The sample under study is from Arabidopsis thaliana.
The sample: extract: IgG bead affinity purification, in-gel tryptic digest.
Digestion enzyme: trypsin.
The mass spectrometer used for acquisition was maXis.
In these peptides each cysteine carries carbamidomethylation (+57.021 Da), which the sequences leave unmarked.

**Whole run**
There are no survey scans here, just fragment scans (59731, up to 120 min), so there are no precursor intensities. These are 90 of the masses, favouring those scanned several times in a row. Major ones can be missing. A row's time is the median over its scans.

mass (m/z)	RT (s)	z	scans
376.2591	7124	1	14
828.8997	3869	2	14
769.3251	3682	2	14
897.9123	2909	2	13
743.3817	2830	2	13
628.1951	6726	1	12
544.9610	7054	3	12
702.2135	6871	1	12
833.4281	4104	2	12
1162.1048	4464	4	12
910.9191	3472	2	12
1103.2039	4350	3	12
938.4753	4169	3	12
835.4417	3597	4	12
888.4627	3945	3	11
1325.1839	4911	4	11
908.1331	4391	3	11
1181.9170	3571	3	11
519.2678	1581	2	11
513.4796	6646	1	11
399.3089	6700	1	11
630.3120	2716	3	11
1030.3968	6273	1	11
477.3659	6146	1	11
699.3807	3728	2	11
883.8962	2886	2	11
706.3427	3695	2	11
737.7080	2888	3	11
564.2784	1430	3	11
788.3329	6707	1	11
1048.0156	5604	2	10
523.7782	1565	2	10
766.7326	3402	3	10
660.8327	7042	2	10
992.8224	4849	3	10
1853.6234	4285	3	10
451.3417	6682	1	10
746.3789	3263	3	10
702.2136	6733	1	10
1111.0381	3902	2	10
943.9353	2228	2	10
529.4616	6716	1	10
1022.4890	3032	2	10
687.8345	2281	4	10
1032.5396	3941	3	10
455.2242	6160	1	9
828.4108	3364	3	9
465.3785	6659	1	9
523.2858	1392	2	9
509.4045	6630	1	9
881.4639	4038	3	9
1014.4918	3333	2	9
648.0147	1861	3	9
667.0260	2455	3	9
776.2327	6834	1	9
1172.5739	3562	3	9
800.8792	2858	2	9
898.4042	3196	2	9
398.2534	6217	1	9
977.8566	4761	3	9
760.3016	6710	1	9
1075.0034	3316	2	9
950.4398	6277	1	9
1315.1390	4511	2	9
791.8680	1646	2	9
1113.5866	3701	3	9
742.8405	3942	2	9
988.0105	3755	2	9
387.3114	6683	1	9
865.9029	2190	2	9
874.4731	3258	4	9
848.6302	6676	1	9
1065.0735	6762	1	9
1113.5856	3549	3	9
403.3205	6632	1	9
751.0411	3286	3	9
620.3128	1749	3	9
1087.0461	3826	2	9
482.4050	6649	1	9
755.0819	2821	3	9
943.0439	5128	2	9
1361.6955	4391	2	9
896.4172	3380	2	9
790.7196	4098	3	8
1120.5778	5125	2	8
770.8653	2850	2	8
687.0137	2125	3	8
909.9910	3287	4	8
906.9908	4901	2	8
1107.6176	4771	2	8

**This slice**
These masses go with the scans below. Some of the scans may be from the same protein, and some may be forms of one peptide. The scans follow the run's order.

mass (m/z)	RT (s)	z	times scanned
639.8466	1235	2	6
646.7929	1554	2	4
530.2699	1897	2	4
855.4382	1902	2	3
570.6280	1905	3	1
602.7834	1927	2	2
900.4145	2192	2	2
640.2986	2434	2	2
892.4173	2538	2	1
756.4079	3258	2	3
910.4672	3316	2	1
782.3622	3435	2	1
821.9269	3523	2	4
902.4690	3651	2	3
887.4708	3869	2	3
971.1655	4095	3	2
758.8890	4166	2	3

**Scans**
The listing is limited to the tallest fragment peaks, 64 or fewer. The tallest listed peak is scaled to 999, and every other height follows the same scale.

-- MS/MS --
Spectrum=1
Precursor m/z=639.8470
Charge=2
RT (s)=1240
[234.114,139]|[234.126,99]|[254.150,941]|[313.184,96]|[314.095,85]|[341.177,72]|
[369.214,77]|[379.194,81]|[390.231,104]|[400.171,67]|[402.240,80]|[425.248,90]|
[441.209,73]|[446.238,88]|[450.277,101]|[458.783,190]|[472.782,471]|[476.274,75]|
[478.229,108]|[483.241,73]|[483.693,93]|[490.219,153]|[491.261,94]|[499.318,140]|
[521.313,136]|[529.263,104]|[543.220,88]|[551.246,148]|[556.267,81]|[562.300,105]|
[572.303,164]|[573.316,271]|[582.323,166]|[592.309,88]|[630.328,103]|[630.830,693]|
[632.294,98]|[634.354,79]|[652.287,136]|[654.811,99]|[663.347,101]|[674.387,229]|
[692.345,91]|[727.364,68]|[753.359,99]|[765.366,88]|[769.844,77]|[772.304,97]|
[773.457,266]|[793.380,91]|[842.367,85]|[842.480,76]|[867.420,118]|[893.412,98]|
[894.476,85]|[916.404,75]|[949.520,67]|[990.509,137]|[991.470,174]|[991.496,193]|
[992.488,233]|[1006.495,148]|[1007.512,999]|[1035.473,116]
Putative peptide: unidentified

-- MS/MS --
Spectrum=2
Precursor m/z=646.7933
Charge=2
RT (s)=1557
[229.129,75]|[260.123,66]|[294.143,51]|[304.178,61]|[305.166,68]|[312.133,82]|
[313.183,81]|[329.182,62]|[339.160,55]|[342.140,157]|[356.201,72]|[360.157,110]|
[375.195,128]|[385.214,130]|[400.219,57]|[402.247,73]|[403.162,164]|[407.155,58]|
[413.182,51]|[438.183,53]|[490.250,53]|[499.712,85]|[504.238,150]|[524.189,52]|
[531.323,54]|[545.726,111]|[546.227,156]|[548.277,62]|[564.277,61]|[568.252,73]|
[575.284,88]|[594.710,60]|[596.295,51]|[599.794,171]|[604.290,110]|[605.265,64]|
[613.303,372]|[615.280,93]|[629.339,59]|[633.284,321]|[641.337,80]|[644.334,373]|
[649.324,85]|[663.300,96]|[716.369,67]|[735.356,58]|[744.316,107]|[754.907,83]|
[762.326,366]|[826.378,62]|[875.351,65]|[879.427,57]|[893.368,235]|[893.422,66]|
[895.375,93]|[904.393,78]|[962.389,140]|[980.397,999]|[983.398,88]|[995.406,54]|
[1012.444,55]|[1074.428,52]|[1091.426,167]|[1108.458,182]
Putative peptide: ALQSMEEEAER
Posterior probability: 99%
Could also be: n/a
Fragment assignments:
m/z 313.183: b3
m/z 329.182: internal-LQS
m/z 375.195: y3
m/z 400.219: b4
m/z 438.183: y7-H2O++
m/z 504.238: y4
m/z 545.726: y9-H2O++
m/z 615.280: y5-H2O
m/z 633.284: y5
m/z 744.316: y6-H2O
m/z 762.326: y6
m/z 875.351: y7-H2O
m/z 893.368: y7
m/z 962.389: y8-H2O
m/z 980.397: y8
m/z 1091.426: y9-NH3
m/z 1108.458: y9

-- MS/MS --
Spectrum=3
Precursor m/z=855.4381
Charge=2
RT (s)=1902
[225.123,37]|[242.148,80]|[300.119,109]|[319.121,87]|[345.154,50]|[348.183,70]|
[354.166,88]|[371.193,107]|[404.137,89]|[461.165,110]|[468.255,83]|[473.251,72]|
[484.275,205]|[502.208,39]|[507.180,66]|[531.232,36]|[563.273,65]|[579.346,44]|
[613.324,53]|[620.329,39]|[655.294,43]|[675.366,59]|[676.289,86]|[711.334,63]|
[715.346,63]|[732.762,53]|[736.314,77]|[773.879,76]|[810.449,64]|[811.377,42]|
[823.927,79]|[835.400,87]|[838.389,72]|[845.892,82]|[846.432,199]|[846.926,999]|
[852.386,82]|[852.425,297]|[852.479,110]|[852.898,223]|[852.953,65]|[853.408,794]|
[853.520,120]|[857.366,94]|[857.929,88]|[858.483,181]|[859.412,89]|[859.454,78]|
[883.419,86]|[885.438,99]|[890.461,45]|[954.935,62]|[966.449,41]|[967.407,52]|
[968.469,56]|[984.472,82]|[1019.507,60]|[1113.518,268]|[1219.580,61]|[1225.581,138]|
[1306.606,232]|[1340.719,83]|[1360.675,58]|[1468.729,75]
Putative peptide: QLELIETHQQEVDK
Posterior probability: 90%
Could also be: n/a
Fragment assignments:
m/z 225.123: b2-NH3
m/z 242.148: b2
m/z 354.166: b3-NH3
m/z 371.193: b3
m/z 484.275: b4
m/z 579.346: b5-H2O
m/z 773.879: b13-NH3++
m/z 846.432: p-H2O++
m/z 846.926: p-NH3++
m/z 883.419: y7
m/z 966.449: y8-H2O
m/z 984.472: y8
m/z 1113.518: y9
m/z 1468.729: y12

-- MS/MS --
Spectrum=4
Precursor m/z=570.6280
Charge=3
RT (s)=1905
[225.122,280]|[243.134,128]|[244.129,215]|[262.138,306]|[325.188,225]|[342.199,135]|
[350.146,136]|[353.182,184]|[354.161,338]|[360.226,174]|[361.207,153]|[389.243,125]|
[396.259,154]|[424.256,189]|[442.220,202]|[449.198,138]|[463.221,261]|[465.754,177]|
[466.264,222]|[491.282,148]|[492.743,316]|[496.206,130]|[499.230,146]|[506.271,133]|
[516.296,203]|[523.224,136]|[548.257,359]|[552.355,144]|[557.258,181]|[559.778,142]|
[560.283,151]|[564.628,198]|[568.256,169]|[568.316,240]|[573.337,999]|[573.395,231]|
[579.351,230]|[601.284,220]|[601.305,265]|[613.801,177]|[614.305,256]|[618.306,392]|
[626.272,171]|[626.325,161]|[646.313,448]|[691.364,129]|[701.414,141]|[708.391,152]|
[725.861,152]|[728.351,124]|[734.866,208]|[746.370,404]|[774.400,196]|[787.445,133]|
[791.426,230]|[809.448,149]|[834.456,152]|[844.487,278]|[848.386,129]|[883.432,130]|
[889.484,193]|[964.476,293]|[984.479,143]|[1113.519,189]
The same neutral mass as scan 3, in a different charge state and at about the same time. The peaks in common include scan 3's y7, y8 and y9.
Putative peptide: QLELIETHQQEVDK
Posterior probability: 99%
Could also be: n/a
Fragment assignments:
m/z 225.122: b2-NH3
m/z 243.134: internal-LE
m/z 244.129: y2-H2O
m/z 262.138: y2
m/z 353.182: b3-H2O
m/z 354.161: b3-NH3
m/z 361.207: y3
m/z 442.220: y7++
m/z 466.264: b4-H2O
m/z 492.743: y8++
m/z 523.224: internal-HQQE
m/z 548.257: y9-H2O++
m/z 557.258: y9++
m/z 564.628: p-H2O+++
m/z 579.351: b5-H2O
m/z 601.284: y5-NH3
m/z 613.801: y10++
m/z 614.305: y10++ isotope
m/z 618.306: y5
m/z 708.391: b6-H2O
m/z 725.861: y12-H2O++
m/z 728.351: y6-H2O
m/z 734.866: y12++
m/z 746.370: y6
m/z 809.448: b7-H2O
m/z 883.432: y7
m/z 984.479: y8
m/z 1113.519: y9

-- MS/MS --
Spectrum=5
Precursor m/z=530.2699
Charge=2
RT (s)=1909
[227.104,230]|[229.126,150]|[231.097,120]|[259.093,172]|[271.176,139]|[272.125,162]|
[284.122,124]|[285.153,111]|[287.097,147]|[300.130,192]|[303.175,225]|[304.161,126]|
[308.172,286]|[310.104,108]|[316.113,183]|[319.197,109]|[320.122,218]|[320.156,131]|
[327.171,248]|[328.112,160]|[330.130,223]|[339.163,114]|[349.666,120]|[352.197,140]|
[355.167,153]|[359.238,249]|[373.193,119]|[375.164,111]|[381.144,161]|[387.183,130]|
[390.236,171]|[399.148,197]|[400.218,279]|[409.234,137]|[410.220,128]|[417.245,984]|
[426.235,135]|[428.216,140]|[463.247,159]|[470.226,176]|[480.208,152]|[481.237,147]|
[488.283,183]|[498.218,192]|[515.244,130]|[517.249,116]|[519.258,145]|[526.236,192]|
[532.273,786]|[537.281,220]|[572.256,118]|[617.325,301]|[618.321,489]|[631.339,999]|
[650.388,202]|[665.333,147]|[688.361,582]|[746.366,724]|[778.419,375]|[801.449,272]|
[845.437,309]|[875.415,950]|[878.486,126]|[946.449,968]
Putative peptide: LAEDVDLER
Posterior probability: 90%
Could also be: n/a
Fragment assignments:
m/z 304.161: y2
m/z 316.113: internal-AED
m/z 330.130: internal-DVD
m/z 400.218: y3-NH3
m/z 417.245: y3
m/z 515.244: y4-NH3
m/z 532.273: y4
m/z 631.339: y5
m/z 746.366: y6
m/z 875.415: y7
m/z 946.449: y8

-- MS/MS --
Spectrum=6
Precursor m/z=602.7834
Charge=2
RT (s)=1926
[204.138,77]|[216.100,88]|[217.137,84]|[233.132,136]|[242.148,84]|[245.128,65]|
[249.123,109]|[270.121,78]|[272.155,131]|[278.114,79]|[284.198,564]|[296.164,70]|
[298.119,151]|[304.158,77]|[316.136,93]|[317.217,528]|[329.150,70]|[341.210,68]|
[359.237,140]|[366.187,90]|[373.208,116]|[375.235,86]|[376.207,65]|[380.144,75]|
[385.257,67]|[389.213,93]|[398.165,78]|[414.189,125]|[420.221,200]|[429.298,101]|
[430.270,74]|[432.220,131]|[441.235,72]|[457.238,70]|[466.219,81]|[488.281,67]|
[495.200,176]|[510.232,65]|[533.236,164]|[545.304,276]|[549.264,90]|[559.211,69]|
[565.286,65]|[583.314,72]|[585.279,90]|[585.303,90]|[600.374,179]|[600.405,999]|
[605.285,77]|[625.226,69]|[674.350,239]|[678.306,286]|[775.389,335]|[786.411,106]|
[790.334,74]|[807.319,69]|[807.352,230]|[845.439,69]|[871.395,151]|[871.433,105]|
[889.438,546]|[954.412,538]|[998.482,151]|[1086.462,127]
Putative peptide: EWNTELQER
Posterior probability: 99%
Could also be: n/a
Fragment assignments:
m/z 298.119: b2-H2O
m/z 304.158: y2
m/z 432.220: y3
m/z 545.304: y4
m/z 674.350: y5
m/z 775.389: y6
m/z 871.433: y7-H2O
m/z 889.438: y7

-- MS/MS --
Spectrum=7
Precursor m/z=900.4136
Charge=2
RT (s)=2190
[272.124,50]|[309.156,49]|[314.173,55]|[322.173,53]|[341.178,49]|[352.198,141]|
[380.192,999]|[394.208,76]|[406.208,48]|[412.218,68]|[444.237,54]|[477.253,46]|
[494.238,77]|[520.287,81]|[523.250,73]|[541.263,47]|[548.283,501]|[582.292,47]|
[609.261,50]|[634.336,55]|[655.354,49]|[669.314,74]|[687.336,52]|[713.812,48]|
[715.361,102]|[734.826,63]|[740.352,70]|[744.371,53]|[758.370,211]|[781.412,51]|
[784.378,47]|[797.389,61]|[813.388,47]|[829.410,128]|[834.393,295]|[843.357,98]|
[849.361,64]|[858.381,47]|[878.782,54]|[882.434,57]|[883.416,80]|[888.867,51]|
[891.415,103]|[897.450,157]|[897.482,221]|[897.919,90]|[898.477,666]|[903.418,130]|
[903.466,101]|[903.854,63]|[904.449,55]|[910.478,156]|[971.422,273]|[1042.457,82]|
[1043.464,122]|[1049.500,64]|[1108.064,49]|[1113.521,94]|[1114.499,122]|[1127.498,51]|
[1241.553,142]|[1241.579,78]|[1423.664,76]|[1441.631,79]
Putative peptide: SSLAAEQAAAGSFDTAM(+15.99)R
Posterior probability: 99%
Could also be: n/a
Fragment assignments:
m/z 272.124: internal-AAE
m/z 341.178: b4-H2O
m/z 412.218: b5-H2O
m/z 494.238: y4
m/z 541.263: b6-H2O
m/z 609.261: y5
m/z 669.314: b7-H2O
m/z 687.336: b7
m/z 740.352: b8-H2O
m/z 758.370: b8
m/z 813.388: y16++
m/z 829.410: b9
m/z 843.357: y7
m/z 882.434: b10-H2O
m/z 883.416: b10-NH3
m/z 891.415: p-H2O++
m/z 971.422: y9
m/z 1042.457: y10
m/z 1049.500: y11-CH4SO
m/z 1113.521: y11
m/z 1241.553: y12
m/z 1441.631: y14

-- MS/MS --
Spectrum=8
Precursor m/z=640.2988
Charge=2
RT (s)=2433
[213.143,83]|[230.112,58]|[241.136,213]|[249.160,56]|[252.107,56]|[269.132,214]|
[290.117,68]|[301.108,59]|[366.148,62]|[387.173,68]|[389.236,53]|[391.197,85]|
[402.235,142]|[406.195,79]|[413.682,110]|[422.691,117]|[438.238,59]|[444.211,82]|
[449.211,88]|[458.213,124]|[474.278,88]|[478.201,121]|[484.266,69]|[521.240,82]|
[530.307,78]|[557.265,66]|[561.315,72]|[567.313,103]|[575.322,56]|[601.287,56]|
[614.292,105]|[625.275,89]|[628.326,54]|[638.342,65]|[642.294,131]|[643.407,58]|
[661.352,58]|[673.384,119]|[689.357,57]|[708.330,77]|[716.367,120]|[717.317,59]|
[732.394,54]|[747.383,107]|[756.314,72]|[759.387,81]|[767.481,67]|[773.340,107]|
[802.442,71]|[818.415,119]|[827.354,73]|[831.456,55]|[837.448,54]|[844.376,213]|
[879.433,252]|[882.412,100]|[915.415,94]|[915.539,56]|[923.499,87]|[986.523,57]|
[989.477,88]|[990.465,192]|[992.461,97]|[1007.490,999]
Putative peptide: QASHAFMAAAGAF
Posterior probability: 50%
Could also be: other - 50%
Fragment assignments:
m/z 387.173: b7++
m/z 422.691: b8++
m/z 458.213: b9++
m/z 478.201: b5-NH3
m/z 625.275: b6-NH3
m/z 642.294: b6
m/z 756.314: b7-NH3
m/z 773.340: b7
m/z 827.354: b8-NH3
m/z 844.376: b8
m/z 915.415: b9

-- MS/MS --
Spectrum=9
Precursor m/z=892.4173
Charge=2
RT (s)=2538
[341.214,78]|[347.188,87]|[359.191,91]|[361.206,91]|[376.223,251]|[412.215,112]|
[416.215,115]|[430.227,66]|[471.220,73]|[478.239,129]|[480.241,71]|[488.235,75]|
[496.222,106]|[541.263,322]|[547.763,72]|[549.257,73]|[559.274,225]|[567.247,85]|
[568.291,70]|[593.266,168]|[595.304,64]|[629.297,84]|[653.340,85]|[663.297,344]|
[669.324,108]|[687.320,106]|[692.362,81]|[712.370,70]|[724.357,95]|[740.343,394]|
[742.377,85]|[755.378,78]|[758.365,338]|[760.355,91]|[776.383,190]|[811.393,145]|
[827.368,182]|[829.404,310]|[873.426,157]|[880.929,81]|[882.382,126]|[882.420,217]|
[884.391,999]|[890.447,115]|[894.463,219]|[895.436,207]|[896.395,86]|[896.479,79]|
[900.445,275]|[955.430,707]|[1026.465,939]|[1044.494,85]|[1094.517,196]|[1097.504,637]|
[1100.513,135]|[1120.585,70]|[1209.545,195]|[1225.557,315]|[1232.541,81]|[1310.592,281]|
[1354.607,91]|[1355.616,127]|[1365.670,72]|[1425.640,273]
Relative to scan 7, the neutral mass is about 15.99 Da lighter. Recurring here: that scan's b7, b8 and b9. Moved by the same mass: that scan's y4 to 478.239, y5 to 593.266, y7 to 827.368, y9 to 955.430, y10 to 1026.465.
Putative peptide: SSLAAEQAAAGSFDTAMR
Posterior probability: 99%
Could also be: n/a
Fragment assignments:
m/z 359.191: b4
m/z 412.215: b5-H2O
m/z 430.227: b5
m/z 478.239: y4
m/z 541.263: b6-H2O
m/z 549.257: y11++
m/z 559.274: b6
m/z 593.266: y5
m/z 669.324: b7-H2O
m/z 687.320: b7
m/z 740.343: y6
m/z 758.365: b8
m/z 811.393: b9-H2O
m/z 827.368: y7
m/z 829.404: b9
m/z 882.420: b10-H2O
m/z 884.391: y8
m/z 900.445: b10
m/z 955.430: y9
m/z 1026.465: y10
m/z 1044.494: b12
m/z 1097.504: y11
m/z 1225.557: y12
m/z 1354.607: y13
m/z 1355.616: y13 isotope
m/z 1425.640: y14

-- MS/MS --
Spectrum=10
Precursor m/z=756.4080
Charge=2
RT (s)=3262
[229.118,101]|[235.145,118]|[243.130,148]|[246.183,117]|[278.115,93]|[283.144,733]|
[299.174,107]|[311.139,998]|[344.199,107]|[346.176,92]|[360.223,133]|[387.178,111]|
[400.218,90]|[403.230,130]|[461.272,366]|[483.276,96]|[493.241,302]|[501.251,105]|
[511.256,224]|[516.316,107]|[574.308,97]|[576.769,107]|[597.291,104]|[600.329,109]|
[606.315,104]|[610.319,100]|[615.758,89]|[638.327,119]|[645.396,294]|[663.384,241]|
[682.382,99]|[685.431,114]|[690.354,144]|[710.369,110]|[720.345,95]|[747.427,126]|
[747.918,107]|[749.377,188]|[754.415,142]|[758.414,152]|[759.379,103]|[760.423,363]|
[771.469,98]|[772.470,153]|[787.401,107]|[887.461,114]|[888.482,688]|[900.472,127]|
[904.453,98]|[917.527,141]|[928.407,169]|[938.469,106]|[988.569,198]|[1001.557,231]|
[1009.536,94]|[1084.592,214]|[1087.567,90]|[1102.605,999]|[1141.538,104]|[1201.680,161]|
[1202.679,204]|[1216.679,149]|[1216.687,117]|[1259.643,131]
Putative peptide: FYVTLQDAITNVK
Posterior probability: 99%
Could also be: n/a
Fragment assignments:
m/z 246.183: y2
m/z 283.144: a2
m/z 311.139: b2
m/z 360.223: y3
m/z 400.218: internal-AITN
m/z 461.272: y4
m/z 493.241: b4-H2O
m/z 511.256: b4
m/z 645.396: y6
m/z 760.423: y7
m/z 888.482: y8
m/z 938.469: b8
m/z 1001.557: y9
m/z 1084.592: y10-H2O
m/z 1102.605: y10
m/z 1201.680: y11
m/z 1202.679: y11 isotope

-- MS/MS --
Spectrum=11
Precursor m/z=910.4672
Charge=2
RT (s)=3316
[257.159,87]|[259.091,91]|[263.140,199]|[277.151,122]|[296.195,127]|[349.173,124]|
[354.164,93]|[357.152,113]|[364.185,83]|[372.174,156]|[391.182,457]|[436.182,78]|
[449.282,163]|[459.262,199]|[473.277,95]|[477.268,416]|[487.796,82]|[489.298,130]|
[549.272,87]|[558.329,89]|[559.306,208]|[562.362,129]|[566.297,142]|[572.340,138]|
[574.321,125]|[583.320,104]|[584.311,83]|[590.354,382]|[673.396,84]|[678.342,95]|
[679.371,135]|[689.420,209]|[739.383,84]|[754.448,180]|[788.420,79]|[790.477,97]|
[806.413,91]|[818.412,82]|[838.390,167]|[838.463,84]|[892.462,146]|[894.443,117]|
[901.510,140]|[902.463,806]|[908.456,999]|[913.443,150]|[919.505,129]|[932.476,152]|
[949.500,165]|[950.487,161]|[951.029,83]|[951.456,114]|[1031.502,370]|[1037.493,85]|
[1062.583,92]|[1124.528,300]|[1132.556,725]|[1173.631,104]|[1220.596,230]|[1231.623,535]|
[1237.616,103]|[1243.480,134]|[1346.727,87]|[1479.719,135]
Putative peptide: ILNNQLSSLM(+15.99)WIDEK
Posterior probability: 90%
Could also be: n/a
Fragment assignments:
m/z 391.182: y3
m/z 566.297: b5-NH3
m/z 583.320: b5
m/z 679.371: b6-NH3
m/z 1037.493: y8
m/z 1124.528: y9
m/z 1220.596: y10-NH3
m/z 1237.616: y10
m/z 1479.719: y12

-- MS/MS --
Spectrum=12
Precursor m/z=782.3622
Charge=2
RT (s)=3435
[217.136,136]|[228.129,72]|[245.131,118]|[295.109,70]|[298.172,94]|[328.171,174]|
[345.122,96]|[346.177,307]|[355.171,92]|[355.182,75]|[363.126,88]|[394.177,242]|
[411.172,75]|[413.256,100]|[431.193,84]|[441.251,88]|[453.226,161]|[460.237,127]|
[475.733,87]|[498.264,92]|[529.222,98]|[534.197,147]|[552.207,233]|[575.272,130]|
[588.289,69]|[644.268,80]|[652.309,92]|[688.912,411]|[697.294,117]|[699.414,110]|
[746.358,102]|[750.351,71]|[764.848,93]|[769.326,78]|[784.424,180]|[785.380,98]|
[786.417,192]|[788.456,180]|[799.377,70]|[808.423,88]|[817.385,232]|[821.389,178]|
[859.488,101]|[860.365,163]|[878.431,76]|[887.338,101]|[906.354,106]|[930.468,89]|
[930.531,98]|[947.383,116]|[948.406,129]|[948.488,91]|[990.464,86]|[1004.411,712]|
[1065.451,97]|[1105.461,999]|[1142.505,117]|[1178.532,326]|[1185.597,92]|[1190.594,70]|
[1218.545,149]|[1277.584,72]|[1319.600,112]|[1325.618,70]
Putative peptide: LMTITGSYEDMFR
Posterior probability: 99%
Could also be: n/a
Fragment assignments:
m/z 217.136: a2
m/z 245.131: b2
m/z 328.171: b3-H2O
m/z 346.177: b3
m/z 441.251: b4-H2O
m/z 453.226: y3
m/z 697.294: y5
m/z 860.365: y6
m/z 947.383: y7
m/z 1004.411: y8
m/z 1105.461: y9
m/z 1218.545: y10
m/z 1319.600: y11

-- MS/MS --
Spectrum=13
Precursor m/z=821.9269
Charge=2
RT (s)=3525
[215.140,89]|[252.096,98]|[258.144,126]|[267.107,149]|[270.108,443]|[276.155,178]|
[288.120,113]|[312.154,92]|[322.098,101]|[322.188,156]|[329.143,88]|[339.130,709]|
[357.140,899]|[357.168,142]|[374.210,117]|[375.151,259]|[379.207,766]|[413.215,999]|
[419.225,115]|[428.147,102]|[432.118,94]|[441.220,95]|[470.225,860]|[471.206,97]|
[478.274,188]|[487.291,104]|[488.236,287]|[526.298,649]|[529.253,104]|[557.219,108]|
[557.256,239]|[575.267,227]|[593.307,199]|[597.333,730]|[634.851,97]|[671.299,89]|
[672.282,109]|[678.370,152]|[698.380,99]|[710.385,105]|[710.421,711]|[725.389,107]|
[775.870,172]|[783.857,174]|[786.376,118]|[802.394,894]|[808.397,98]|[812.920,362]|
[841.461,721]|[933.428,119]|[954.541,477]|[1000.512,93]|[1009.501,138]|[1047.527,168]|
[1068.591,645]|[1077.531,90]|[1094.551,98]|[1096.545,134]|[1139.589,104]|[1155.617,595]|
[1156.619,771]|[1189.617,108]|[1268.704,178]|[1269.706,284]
Putative peptide: (+42.01)-ASSSLSNLMLAIHEK
Posterior probability: 99%
Could also be: n/a
Fragment assignments:
m/z 258.144: y2-H2O
m/z 267.107: internal-HE
m/z 270.108: b3-H2O
m/z 276.155: y2
m/z 288.120: b3
m/z 322.188: internal-AIH
m/z 357.140: b4-H2O
m/z 375.151: b4
m/z 413.215: y3
m/z 470.225: b5-H2O
m/z 488.236: b5
m/z 526.298: y4
m/z 557.256: b6-H2O
m/z 575.267: b6
m/z 597.333: y5
m/z 634.851: y11++
m/z 671.299: b7-H2O
m/z 672.282: b7-NH3
m/z 678.370: y12++
m/z 710.421: y6
m/z 802.394: b8
m/z 812.920: p-H2O++
m/z 841.461: y7
m/z 933.428: b9
m/z 954.541: y8
m/z 1068.591: y9
m/z 1155.617: y10
m/z 1156.619: y10 isotope
m/z 1268.704: y11

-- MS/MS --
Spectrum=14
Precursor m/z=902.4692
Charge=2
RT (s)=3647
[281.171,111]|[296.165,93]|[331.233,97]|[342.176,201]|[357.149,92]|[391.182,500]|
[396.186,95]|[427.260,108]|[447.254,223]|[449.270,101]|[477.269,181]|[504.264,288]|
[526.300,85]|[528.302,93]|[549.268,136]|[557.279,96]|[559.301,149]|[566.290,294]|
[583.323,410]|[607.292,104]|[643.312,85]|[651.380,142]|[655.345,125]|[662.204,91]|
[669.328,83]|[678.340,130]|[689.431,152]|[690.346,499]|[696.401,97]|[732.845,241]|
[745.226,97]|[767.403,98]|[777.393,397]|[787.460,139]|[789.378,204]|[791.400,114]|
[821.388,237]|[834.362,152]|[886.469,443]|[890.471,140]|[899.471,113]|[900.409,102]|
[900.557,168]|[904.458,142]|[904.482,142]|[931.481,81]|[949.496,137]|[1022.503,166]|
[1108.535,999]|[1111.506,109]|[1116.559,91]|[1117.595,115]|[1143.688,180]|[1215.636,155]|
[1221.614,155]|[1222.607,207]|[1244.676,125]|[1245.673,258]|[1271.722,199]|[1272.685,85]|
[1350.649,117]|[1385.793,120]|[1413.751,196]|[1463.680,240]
Relative to scan 11, the neutral mass is about 16.00 Da lighter. The peaks in common include that scan's b5 and y3. Moved by the same mass: scan 11's y9 to 1108.535, y10 to 1221.614.
Putative peptide: ILNNQLSSLMWIDEK
Posterior probability: 99%
Could also be: n/a
Fragment assignments:
m/z 342.176: internal-LNN
m/z 357.149: internal-NNQ
m/z 391.182: y3
m/z 504.264: y4
m/z 566.290: b5-NH3
m/z 583.323: b5
m/z 690.346: y5
m/z 696.401: b6
m/z 789.378: y13++
m/z 821.388: y6
m/z 1108.535: y9
m/z 1221.614: y10
m/z 1413.751: b12

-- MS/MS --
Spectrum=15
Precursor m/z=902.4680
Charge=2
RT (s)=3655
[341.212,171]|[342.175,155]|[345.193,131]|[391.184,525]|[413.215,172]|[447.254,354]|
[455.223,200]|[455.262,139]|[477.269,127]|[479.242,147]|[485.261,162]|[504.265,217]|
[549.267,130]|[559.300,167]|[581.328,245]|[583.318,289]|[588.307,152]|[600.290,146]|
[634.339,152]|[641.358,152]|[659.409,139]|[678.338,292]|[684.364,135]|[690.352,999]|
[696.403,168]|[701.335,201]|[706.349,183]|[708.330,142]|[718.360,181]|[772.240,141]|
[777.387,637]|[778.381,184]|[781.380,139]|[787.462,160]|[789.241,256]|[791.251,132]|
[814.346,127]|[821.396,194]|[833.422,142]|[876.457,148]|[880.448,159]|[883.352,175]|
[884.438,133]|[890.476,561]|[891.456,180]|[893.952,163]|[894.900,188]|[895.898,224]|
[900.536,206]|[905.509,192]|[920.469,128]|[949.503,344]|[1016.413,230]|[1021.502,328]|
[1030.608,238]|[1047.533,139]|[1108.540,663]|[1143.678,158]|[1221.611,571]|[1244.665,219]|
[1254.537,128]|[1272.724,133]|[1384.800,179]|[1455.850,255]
Same precursor as scan 14 and at about the same time. The peaks in common include that scan's b5, b6, y3, y4, y5, y6, y9 and y10.
Putative peptide: ILNNQLSSLMWIDEK
Posterior probability: 99%
Could also be: n/a
Fragment assignments:
m/z 341.212: b3
m/z 342.175: internal-LNN
m/z 391.184: y3
m/z 455.262: b4
m/z 504.265: y4
m/z 583.318: b5
m/z 690.352: y5
m/z 696.403: b6
m/z 821.396: y6
m/z 893.952: p-NH3++
m/z 1021.502: y8
m/z 1108.540: y9
m/z 1221.611: y10

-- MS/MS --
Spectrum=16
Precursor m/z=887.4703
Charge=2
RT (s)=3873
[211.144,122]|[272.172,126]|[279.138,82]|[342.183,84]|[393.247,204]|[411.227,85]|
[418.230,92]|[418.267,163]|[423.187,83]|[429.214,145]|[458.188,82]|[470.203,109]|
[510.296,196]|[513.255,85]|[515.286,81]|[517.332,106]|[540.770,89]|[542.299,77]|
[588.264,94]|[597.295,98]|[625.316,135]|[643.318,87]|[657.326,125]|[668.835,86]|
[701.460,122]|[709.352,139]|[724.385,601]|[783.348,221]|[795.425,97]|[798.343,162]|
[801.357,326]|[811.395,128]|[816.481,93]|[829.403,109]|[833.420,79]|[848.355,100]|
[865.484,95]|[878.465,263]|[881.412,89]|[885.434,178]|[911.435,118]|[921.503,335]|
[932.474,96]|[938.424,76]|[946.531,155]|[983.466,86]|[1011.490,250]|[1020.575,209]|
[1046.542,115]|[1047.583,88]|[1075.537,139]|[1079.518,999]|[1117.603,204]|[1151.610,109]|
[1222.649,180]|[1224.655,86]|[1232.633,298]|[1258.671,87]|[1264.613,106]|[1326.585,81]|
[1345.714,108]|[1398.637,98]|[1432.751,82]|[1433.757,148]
Putative peptide: PIMSLDATEDAIVGTLK
Posterior probability: 99%
Could also be: n/a
Fragment assignments:
m/z 211.144: b2
m/z 342.183: b3
m/z 418.267: y4
m/z 429.214: b4
m/z 517.332: y5
m/z 542.299: b5
m/z 657.326: b6
m/z 701.460: y7
m/z 811.395: b8-H2O
m/z 816.481: y8
m/z 829.403: b8
m/z 878.465: p-H2O++
m/z 1117.603: y11
m/z 1232.633: y12
m/z 1345.714: y13
m/z 1432.751: y14

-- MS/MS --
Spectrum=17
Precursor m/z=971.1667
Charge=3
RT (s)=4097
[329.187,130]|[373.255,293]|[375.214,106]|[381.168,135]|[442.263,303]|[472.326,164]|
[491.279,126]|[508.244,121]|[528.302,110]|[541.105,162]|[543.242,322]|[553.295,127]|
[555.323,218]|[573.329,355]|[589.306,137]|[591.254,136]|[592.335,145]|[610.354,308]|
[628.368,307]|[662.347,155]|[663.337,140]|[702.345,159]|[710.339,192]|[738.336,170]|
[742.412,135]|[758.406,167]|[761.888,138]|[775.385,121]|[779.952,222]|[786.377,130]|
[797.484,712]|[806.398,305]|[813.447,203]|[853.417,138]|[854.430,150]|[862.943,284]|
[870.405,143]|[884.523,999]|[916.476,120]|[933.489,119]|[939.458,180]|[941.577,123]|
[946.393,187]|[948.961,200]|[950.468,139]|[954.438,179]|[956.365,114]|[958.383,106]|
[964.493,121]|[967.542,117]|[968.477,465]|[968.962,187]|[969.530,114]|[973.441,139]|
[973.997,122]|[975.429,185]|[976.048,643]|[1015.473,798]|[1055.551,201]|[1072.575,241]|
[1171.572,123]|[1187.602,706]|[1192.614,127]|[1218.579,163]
Putative peptide: SIIQSVNANQGGELEAIDGMSPLDVVVR
Posterior probability: 90%
Could also be: n/a
Fragment assignments:
m/z 373.255: y3
m/z 442.263: b4
m/z 472.326: y4
m/z 610.354: b6-H2O
m/z 628.368: b6
m/z 742.412: b7
m/z 797.484: y7
m/z 813.447: b8
m/z 862.943: y16-H2O++
m/z 884.523: y8
m/z 1055.551: b10
m/z 1072.575: y10
m/z 1187.602: y11

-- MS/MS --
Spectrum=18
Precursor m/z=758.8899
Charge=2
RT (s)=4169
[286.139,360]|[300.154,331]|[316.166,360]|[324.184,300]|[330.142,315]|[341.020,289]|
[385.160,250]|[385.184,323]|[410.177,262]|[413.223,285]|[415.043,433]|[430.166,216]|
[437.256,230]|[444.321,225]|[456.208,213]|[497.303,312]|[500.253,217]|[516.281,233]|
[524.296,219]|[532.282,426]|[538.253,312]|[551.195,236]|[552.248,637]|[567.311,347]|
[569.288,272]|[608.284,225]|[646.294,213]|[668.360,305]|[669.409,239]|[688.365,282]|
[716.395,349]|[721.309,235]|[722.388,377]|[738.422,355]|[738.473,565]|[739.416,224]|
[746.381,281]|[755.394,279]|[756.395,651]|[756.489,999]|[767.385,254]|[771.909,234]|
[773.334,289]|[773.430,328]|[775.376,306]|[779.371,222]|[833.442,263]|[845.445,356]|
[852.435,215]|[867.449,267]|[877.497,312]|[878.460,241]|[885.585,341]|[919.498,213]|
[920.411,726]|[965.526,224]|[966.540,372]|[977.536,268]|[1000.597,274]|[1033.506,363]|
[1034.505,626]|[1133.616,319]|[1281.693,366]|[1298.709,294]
Putative peptide: VPSPSSLSPLPAFSM
Posterior probability: 85%
Could also be: other - 15%
Fragment assignments:
m/z 552.248: y5
m/z 668.360: b7
m/z 755.394: b8
m/z 852.435: b9
m/z 965.526: b10
m/z 1133.616: b12

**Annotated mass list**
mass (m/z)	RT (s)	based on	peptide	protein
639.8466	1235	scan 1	unknown	-
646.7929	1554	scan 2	ALQSMEEEAER	NUP62
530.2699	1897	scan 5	LAEDVDLER	CDC48A (or a close relative)
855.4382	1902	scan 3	QLELIETHQQEVDK	NUP62
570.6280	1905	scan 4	QLELIETHQQEVDK	NUP62
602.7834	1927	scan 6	EWNTELQER	NUP62
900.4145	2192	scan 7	SSLAAEQAAAGSFDTAM(+15.99)R	At1g62020 (or a close relative)
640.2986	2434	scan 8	QASHAFMAAAGAF (uncertain)	BRO1, if the peptide is right
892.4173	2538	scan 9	SSLAAEQAAAGSFDTAMR	At1g62020 (or a close relative)
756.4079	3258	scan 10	FYVTLQDAITNVK	BRO1
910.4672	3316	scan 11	ILNNQLSSLM(+15.99)WIDEK	NUP62
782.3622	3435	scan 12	LMTITGSYEDMFR	BRO1
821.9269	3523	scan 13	(+42.01)-ASSSLSNLMLAIHEK	BRO1
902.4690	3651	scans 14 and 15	ILNNQLSSLMWIDEK	NUP62
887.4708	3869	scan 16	PIMSLDATEDAIVGTLK	BRO1
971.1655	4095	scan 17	SIIQSVNANQGGELEAIDGMSPLDVVVR	NUP62
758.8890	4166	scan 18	VPSPSSLSPLPAFSM	BRO1

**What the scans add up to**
- Scans 2, 3, 4, 6, 11, 14, 15 and 17: 5 peptides of Nuclear pore complex protein NUP62 (NUP62, Q8L7F7). These scans cover residues 549-557, 602-626 and 667-709 of its 739 residues.
- Scans 10, 12, 13, 16 and 18: 5 peptides of Vacuolar-sorting protein BRO1 (BRO1, F4HXZ1). These scans cover residues 2-16, 334-348, 550-566, 599-611 and 685-697 of its 846 residues. Scan 8 may belong here too.